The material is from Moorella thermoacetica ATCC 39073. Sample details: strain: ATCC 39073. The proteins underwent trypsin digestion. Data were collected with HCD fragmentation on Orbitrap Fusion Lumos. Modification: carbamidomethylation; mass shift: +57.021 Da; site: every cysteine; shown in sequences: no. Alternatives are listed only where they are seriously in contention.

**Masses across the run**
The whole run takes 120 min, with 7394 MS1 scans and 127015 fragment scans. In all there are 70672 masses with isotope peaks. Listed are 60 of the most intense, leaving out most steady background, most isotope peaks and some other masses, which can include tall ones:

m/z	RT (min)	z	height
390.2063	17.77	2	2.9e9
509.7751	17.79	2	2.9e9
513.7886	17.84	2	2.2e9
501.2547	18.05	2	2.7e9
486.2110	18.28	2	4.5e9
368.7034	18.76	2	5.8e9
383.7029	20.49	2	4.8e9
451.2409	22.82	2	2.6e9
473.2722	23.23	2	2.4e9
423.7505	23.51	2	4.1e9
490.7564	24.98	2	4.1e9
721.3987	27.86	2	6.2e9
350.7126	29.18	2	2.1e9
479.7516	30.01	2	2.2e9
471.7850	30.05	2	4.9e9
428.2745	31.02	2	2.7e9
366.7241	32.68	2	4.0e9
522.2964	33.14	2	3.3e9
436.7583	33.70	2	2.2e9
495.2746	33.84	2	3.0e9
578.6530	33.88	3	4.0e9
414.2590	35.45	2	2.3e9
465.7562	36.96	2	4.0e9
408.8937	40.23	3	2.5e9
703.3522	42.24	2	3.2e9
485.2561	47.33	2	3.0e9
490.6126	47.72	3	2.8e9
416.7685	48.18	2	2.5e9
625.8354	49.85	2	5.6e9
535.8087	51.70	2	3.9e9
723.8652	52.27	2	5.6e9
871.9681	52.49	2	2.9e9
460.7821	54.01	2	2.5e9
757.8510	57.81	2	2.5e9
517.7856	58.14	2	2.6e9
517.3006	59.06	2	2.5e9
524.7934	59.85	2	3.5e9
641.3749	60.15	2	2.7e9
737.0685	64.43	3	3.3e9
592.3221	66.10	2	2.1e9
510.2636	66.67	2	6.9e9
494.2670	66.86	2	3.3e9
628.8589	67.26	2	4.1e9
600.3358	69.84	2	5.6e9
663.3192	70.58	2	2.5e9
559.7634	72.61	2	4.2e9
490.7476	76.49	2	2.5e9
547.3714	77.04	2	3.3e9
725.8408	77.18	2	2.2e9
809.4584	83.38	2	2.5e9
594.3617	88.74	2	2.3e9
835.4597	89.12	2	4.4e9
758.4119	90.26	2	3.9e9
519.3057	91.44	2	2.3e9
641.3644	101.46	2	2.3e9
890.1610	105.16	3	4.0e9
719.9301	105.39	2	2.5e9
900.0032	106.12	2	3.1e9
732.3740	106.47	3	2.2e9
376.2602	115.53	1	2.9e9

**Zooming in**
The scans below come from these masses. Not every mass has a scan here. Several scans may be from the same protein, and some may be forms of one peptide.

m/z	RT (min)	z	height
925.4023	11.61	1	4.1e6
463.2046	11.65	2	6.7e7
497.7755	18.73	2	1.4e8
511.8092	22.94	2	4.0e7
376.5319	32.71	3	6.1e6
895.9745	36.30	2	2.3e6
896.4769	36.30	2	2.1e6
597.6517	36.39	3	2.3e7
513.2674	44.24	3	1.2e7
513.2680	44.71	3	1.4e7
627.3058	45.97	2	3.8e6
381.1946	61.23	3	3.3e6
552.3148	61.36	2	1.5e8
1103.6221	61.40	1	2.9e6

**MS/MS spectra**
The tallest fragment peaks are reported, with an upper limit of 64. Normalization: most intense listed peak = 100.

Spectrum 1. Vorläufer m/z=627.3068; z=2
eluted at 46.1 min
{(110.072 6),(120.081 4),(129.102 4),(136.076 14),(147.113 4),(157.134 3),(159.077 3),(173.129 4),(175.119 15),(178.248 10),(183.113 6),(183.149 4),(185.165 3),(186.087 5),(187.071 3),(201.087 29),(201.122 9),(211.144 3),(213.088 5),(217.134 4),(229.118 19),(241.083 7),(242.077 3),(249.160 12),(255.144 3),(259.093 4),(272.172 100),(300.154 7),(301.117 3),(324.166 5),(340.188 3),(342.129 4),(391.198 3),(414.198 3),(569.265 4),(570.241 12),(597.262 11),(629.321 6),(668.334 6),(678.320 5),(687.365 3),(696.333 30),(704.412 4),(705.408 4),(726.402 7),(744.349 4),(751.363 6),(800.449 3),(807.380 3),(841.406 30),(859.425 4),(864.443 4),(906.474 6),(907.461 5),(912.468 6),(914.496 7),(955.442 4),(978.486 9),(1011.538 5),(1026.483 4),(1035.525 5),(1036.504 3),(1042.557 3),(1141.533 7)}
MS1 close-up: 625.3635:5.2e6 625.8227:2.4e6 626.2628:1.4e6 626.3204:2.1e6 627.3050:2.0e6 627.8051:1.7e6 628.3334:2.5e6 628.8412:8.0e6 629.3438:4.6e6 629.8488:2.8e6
Ranked matches:
- GSDISHVPLEEA | 0.65
Annotation: 110.072: Imm-H, 201.087: y_2-H2O, 242.077: b_3-H2O, 569.265: a_6, 597.262: b_6, 668.334: a_7, 678.320: b_7-H2O, 696.333: b_7, 906.474: b_9, 1035.525: b_10

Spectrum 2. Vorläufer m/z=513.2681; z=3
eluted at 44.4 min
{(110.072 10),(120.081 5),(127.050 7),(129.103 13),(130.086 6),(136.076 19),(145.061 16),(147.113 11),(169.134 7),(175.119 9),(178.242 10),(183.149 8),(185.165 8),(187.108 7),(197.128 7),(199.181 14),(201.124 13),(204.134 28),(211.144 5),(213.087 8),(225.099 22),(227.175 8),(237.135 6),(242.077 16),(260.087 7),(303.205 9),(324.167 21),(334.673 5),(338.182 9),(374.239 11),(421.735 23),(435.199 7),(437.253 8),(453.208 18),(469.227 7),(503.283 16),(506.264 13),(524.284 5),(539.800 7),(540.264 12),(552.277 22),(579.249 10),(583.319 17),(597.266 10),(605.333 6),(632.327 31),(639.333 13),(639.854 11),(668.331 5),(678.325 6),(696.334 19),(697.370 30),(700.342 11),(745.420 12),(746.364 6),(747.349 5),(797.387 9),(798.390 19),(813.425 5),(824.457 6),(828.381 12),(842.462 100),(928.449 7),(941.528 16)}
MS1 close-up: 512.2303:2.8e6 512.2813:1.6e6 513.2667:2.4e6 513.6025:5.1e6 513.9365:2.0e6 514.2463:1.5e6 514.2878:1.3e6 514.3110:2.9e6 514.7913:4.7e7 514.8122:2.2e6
Ranked matches:
- GSDISHVPLEEAVGK | 0.99
Annotation: 110.072: Imm-H, 127.050: b_2-H2O, 129.103: y_1-H2O, 130.086: y_1-NH3, 145.061: b_2, 147.113: y_1, 169.134: internal-VP-CO, 183.149: internal-PL-CO, 187.108: y_2-NH3, 197.128: internal-VP, 201.124: internal-IS, 204.134: y_2, 211.144: internal-PL, 225.099: internal-SH, 237.135: internal-HV, 242.077: b_3-H2O, 260.087: b_3, 303.205: y_3, 324.167: internal-SHV, 338.182: internal-ISH, 374.239: y_4, 421.735: y_8++, 437.253: internal-ISHV, 453.208: internal-DISH, 469.227: internal-PLEE, 503.283: y_5, 539.800: y_10++, 540.264: internal-PLEEA, 579.249: b_6-H2O, 583.319: y_11++, 597.266: b_6, 632.327: y_6, 639.333: internal-PLEEAV, 639.854: y_12++, 678.325: b_7-H2O, 696.334: b_7, 697.370: y_13++, 745.420: y_7, 824.457: y_8-H2O, 842.462: y_8, 941.528: y_9

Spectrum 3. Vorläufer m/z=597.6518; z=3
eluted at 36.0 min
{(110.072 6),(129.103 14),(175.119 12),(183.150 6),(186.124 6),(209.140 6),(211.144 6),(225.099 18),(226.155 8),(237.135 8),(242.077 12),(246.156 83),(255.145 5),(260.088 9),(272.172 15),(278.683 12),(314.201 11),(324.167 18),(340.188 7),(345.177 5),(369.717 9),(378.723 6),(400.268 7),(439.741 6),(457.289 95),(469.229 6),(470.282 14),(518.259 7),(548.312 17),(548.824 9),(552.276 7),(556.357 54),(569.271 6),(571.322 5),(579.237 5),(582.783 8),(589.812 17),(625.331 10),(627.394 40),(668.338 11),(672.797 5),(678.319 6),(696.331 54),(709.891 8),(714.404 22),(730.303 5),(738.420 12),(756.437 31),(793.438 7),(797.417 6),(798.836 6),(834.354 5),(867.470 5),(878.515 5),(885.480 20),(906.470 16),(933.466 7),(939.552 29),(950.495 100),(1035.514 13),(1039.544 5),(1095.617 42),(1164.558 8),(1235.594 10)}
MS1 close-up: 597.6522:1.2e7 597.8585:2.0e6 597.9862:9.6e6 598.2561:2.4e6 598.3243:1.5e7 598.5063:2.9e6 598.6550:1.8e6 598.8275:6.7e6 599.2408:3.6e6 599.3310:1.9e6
Relative to scan 2, the neutral mass is about 253.15 Da heavier. The peaks in common include scan 2's b_3 and b_7. Shifted by that mass: scan 2's y_1 to 400.268 (y_3 here), y_2 to 457.289 (y_4 here), y_3 to 556.357 (y_5 here), y_4 to 627.394 (y_6 here), y_5 to 756.437 (y_7 here).
Ranked matches:
- GSDISHVPLEEAVGKPR | 0.99
Annotation: 110.072: Imm-H, 175.119: y_1, 183.150: internal-PL-CO, 186.124: internal-GK, 209.140: internal-HV-CO, 211.144: internal-PL, 225.099: internal-SH, 226.155: internal-KP, 237.135: internal-HV, 242.077: b_3-H2O, 255.145: y_2-NH3, 260.088: b_3, 272.172: y_2, 278.683: y_5++, 314.201: y_6++, 324.167: internal-SHV, 340.188: internal-PLE, 369.717: y_7-H2O++, 378.723: y_7++, 400.268: y_3, 457.289: y_4, 469.229: internal-PLEE, 518.259: b_10++, 548.312: y_10++, 556.357: y_5, 582.783: b_11++, 627.394: y_6, 668.338: a_7, 678.319: b_7-H2O, 696.331: b_7, 709.891: y_13++, 738.420: y_7-H2O, 756.437: y_7, 867.470: y_16++, 885.480: y_8, 906.470: b_9, 1035.514: b_10, 1095.617: y_10, 1164.558: b_11, 1235.594: b_12
Further peaks fit a co-eluting peptide: RELPELPDAR (2+), giving 246.156: y_2, 571.322: y_5, 625.331: b_5, 797.417: y_7, 950.495: b_8, 1039.544: y_9

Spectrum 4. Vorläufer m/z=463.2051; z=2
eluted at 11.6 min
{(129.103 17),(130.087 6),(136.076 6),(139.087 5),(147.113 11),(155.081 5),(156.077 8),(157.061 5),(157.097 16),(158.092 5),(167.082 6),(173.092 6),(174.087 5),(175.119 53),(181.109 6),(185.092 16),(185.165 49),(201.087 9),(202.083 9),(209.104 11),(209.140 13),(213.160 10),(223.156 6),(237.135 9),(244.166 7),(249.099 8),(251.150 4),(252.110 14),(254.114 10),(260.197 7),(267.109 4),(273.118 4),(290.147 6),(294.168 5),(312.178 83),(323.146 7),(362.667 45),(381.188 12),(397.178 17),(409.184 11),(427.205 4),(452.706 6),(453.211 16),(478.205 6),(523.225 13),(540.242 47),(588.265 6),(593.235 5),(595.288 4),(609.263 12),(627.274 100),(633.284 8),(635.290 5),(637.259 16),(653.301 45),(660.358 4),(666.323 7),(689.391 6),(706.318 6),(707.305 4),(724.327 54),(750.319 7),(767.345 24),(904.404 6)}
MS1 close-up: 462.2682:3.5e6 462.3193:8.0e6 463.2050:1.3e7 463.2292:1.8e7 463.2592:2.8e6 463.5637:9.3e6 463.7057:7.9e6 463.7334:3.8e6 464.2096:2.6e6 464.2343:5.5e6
Ranked matches:
- GGSPSSYDR | 0.99
Annotation: 136.076: Imm-Y, 157.097: internal-SP-CO, 158.092: y_1-NH3, 167.082: internal-SP-H2O, 174.087: a_3, 175.119: y_1, 185.092: internal-SP, 202.083: b_3, 273.118: y_2-NH3, 290.147: y_2, 362.667: y_6++, 397.178: y_7-H2O++, 453.211: y_3, 540.242: y_4, 609.263: y_5-H2O, 627.274: y_5, 706.318: y_6-H2O, 707.305: y_6-NH3, 724.327: y_6

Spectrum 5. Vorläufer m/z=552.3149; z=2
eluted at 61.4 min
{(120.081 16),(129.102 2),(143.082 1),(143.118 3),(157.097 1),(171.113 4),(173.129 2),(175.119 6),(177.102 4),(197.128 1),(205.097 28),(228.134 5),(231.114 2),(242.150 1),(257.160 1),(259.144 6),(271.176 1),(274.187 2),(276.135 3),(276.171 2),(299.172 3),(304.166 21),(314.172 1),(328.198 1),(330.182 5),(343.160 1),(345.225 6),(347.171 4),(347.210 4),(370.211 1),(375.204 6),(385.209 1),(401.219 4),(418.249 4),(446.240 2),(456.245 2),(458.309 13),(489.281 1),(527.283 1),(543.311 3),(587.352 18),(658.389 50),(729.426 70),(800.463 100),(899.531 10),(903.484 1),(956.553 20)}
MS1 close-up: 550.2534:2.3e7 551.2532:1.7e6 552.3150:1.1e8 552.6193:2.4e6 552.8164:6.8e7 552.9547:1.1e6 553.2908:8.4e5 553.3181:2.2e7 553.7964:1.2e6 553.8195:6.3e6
Ranked matches:
- FGVAAAELAVR | 0.99
Annotation: 120.081: Imm-F, 129.102: internal-GV-CO, 143.082: internal-AA, 143.118: internal-VA-CO, 157.097: internal-GV, 171.113: internal-VA, 175.119: y_1, 177.102: a_2, 205.097: b_2, 228.134: internal-GVA, 242.150: internal-VAA, 257.160: y_2-NH3, 274.187: y_2, 276.171: a_3, 299.172: internal-GVAA, 304.166: b_3, 314.172: internal-AEL, 328.198: y_3-NH3, 343.160: internal-AAAE, 345.225: y_3, 347.210: a_4, 375.204: b_4, 385.209: internal-AAEL, 446.240: b_5, 458.309: y_4, 543.311: p-H2O++, 587.352: y_5, 658.389: y_6, 729.426: y_7, 800.463: y_8, 899.531: y_9, 956.553: y_10

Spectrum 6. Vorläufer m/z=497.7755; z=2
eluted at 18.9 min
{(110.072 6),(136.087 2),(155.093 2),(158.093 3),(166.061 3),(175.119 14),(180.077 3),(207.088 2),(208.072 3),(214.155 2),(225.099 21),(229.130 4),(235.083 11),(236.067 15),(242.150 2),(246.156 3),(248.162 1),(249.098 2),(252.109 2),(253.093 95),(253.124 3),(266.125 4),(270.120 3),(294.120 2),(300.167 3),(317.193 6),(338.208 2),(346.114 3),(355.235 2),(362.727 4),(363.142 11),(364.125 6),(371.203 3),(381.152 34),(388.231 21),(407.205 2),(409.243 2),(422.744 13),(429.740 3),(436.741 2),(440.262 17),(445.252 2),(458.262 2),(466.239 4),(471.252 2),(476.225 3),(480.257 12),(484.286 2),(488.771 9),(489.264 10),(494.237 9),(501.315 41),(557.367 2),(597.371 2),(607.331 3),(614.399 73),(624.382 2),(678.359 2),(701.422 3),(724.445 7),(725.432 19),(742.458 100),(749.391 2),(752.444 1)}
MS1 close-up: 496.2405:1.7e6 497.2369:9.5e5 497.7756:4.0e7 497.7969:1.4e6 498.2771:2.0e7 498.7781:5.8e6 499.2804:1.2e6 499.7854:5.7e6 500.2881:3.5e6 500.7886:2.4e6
Ranked matches:
- DHQLLAAAR | 0.99
Annotation: 110.072: Imm-H, 158.093: y_1-NH3, 175.119: y_1, 214.155: internal-QL-CO, 225.099: a_2, 229.130: y_2-NH3, 235.083: b_2-H2O, 242.150: internal-QL, 246.156: y_2, 253.093: b_2, 266.125: internal-HQ, 300.167: y_3-NH3, 317.193: y_3, 355.235: internal-QLL, 363.142: b_3-H2O, 364.125: b_3-NH3, 371.203: y_4-NH3, 381.152: b_3, 388.231: y_4, 440.262: y_8++, 466.239: a_4, 476.225: b_4-H2O, 484.286: y_5-NH3, 488.771: p-H2O++, 489.264: p-NH3++, 494.237: b_4, 501.315: y_5, 597.371: y_6-NH3, 614.399: y_6, 678.359: b_6, 725.432: y_7-NH3, 742.458: y_7, 749.391: b_7

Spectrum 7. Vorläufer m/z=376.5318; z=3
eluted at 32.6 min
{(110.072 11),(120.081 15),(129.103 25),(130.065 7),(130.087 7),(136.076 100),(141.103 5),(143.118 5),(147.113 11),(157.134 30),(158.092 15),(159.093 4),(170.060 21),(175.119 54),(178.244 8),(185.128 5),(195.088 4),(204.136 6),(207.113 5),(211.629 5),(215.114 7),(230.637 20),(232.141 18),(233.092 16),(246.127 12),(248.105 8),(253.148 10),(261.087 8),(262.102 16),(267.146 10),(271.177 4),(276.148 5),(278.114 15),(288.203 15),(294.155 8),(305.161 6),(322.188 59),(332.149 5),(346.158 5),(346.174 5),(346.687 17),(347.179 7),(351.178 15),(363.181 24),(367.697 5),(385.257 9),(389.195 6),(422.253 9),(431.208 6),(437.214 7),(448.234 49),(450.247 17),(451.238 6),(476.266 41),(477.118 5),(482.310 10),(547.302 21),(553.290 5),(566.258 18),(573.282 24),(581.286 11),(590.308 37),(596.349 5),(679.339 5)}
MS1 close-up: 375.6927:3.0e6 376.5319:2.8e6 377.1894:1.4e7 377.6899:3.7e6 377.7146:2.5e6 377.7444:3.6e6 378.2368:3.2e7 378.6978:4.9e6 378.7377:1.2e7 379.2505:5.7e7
Ranked matches:
- GVHGVMVCLR | 0.99
Annotation: 110.072: Imm-H, 129.103: a_2, 158.092: y_1-NH3, 175.119: y_1, 271.177: y_2-NH3, 276.148: b_3-H2O, 288.203: y_2, 294.155: b_3, 351.178: b_4, 422.253: a_5, 431.208: y_3-NH3, 448.234: y_3, 450.247: b_5, 547.302: y_4, 553.290: a_6, 581.286: b_6

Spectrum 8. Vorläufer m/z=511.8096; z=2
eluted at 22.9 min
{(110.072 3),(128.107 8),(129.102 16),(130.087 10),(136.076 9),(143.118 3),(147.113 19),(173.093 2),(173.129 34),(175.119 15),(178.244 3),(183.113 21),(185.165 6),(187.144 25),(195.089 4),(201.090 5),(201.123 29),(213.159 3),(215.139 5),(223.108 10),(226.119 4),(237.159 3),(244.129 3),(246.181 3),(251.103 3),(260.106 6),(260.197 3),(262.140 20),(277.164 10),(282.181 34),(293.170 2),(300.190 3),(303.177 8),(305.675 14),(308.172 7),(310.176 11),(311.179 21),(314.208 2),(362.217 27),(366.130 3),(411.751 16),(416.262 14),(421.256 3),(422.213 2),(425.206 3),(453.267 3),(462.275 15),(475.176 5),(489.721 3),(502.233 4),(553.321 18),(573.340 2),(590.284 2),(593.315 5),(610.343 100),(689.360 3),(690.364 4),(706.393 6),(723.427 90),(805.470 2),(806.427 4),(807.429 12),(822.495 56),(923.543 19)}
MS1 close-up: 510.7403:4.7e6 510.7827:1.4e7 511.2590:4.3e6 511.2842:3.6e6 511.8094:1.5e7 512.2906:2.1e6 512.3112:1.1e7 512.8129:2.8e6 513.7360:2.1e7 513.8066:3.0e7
Ranked matches:
- VTVLGHIQR | 0.99
Annotation: 110.072: Imm-H, 173.129: a_2, 175.119: y_1, 183.113: b_2-H2O, 185.165: internal-VL-CO, 195.089: internal-GH, 201.123: b_2, 213.159: internal-VL, 277.164: y_4++, 282.181: b_3-H2O, 300.190: b_3, 303.177: y_2, 305.675: y_5++, 308.172: internal-LGH, 314.208: internal-TVL, 362.217: y_6++, 411.751: y_7++, 416.262: y_3, 421.256: internal-LGHI, 453.267: y_8-H2O++, 462.275: y_8++, 553.321: y_4, 593.315: y_5-NH3, 610.343: y_5, 723.427: y_6, 805.470: y_7-NH3, 822.495: y_7, 923.543: y_8

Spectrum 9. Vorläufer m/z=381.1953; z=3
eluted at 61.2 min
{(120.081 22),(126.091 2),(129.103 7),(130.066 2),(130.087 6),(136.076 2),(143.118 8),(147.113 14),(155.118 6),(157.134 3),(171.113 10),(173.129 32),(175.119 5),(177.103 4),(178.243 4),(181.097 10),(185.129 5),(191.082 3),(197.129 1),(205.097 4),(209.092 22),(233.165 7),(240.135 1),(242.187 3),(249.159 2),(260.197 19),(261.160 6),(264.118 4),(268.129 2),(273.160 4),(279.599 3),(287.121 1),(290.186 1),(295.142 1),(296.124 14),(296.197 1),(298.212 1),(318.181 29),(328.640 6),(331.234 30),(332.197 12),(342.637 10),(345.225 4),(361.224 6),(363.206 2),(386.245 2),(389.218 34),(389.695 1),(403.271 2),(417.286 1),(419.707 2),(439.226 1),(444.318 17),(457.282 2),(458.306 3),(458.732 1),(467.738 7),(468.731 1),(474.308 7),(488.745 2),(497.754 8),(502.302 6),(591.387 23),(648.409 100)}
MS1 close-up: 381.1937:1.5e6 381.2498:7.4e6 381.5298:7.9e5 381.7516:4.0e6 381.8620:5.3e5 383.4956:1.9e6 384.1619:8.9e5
Ranked matches:
- FGVAAAELAVR plus a calcium ion in place of two protons (+37.947 Da), site not determined | 0.40
Annotation: 120.081: Imm-F, 175.119: y_1, 177.103: a_2, 205.097: b_2, 345.225: y_3, 419.707: y_8++, 458.306: y_4, 488.745: y_10-H2O++, 497.754: y_10++

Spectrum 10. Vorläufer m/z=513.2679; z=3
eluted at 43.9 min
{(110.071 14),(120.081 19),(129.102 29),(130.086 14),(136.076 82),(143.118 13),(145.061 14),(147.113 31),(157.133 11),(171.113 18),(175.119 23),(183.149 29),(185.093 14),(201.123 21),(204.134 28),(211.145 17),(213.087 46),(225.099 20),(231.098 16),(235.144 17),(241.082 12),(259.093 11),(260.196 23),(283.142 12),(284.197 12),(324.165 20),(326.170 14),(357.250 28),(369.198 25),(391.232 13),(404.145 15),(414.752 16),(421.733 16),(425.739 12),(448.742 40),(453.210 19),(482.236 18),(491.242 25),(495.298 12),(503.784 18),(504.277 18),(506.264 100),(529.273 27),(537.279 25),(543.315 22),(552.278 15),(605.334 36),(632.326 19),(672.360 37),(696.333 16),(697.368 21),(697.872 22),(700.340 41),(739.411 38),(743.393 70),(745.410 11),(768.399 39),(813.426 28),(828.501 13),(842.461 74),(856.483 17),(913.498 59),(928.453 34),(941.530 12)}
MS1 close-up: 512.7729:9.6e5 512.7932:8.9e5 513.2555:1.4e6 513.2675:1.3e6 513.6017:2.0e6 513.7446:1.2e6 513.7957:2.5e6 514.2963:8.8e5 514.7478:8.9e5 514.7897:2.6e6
The same precursor as scan 2 and at about the same time. Recurring here: that scan's y_1, y_2, y_6, y_7, y_8, y_8++, y_9 and y_13++.
Ranked matches:
- GSDISHVPLEEAVGK | 0.99
Annotation: 110.071: Imm-H, 129.102: y_1-H2O, 130.086: y_1-NH3, 145.061: b_2, 147.113: y_1, 204.134: y_2, 421.733: y_8++, 632.326: y_6, 696.333: b_7, 697.368: y_13++, 697.872: y_13++ isotope, 745.410: y_7, 842.461: y_8, 941.530: y_9

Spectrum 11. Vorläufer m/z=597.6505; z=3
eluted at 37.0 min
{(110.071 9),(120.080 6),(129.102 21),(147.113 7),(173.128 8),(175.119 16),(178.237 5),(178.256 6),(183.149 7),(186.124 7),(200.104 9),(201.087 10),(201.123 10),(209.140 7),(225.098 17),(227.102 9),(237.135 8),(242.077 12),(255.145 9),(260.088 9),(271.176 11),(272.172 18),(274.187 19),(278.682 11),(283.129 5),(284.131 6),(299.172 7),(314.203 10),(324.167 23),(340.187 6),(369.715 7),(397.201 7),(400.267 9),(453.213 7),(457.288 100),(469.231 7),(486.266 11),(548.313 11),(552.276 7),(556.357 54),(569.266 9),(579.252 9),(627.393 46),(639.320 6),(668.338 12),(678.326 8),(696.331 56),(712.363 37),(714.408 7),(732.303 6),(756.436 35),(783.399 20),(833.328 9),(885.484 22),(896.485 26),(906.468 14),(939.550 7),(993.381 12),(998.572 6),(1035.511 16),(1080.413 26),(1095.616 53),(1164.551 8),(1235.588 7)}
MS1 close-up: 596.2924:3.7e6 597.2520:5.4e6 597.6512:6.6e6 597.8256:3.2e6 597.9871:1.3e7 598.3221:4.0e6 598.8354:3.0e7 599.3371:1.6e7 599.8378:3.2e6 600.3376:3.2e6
The same precursor as scan 3. Recurring here: that scan's y_5, y_5++, y_6, y_6++, y_7, y_8, y_10 and y_10++.
Ranked matches:
- GSDISHVPLEEAVGKPR | 0.99
Annotation: 110.071: Imm-H, 173.128: internal-IS-CO, 175.119: y_1, 186.124: internal-GK, 201.087: internal-EA, 201.123: internal-IS, 209.140: internal-HV-CO, 225.098: internal-SH, 237.135: internal-HV, 242.077: b_3-H2O, 255.145: y_2-NH3, 260.088: b_3, 272.172: y_2, 278.682: y_5++, 314.203: y_6++, 324.167: internal-SHV, 340.187: internal-PLE, 369.715: y_7-H2O++, 400.267: y_3, 453.213: internal-DISH, 457.288: y_4, 469.231: internal-PLEE, 548.313: y_10++, 556.357: y_5, 579.252: b_6-H2O, 627.393: y_6, 668.338: a_7, 678.326: b_7-H2O, 696.331: b_7, 756.436: y_7, 885.484: y_8, 906.468: b_9, 998.572: y_9, 1035.511: b_10, 1095.616: y_10, 1164.551: b_11, 1235.588: b_12

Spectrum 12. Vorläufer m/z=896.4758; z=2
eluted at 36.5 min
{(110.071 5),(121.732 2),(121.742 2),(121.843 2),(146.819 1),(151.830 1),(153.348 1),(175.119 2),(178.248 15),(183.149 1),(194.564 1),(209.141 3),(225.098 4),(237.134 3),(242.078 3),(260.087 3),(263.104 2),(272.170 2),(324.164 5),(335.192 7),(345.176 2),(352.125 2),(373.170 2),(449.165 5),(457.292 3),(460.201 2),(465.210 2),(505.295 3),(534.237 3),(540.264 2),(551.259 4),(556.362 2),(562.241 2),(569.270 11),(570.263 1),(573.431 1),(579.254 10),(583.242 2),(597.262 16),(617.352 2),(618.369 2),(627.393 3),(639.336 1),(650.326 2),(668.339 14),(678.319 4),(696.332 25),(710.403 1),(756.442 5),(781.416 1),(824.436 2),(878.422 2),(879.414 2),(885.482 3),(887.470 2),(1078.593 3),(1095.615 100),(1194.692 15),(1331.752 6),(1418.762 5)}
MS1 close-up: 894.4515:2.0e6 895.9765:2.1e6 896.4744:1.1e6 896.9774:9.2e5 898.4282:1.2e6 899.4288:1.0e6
Ranked matches:
- GSDISHVPLEEAVGKPR as its M+1 isotope | 0.99
Annotation: 110.071: Imm-H, 175.119: y_1, 209.141: internal-HV-CO, 225.098: internal-SH, 237.134: internal-HV, 242.078: b_3-H2O, 260.087: b_3, 272.170: y_2, 324.164: internal-SHV, 345.176: a_4, 373.170: b_4, 457.292: y_4, 460.201: b_5, 540.264: internal-PLEEA, 556.362: y_5, 569.270: a_6, 579.254: b_6-H2O, 597.262: b_6, 627.393: y_6, 639.336: internal-PLEEAV, 668.339: a_7, 678.319: b_7-H2O, 696.332: b_7, 756.442: y_7, 885.482: y_8, 887.470: p-NH3++, 1078.593: y_10-NH3, 1095.615: y_10, 1194.692: y_11, 1331.752: y_12, 1418.762: y_13

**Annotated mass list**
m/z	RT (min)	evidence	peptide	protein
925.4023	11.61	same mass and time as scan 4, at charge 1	GGSPSSYDR	pfkA
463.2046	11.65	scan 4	GGSPSSYDR	pfkA
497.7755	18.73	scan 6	DHQLLAAAR	pfkA
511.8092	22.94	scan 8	VTVLGHIQR	pfkA
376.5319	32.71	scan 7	GVHGVMVCLR	pfkA
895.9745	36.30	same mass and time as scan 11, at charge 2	GSDISHVPLEEAVGKPR	pfkA
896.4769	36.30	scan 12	GSDISHVPLEEAVGKPR as its M+1 isotope	pfkA
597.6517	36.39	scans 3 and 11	GSDISHVPLEEAVGKPR	pfkA
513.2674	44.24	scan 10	GSDISHVPLEEAVGK	pfkA
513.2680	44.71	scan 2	GSDISHVPLEEAVGK	pfkA
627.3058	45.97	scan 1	GSDISHVPLEEA (uncertain)	pfkA, if the peptide is right
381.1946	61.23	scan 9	FGVAAAELAVR and a calcium ion in place of two protons (+37.947 Da), position not fixed by the fragments (only a guess)	pfkA, if the peptide is right
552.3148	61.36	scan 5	FGVAAAELAVR	pfkA
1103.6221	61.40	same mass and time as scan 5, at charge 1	FGVAAAELAVR	pfkA

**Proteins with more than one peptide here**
- Scans 2, 3, 4, 5, 6, 7, 8, 10, 11 and 12: 7 peptides of ATP-dependent 6-phosphofructokinase (pfkA, Q2RHQ0). These scans cover residues 279-296, 302-339 and 344-352 of its 360 residues. Scans 1 and 9 may belong here too.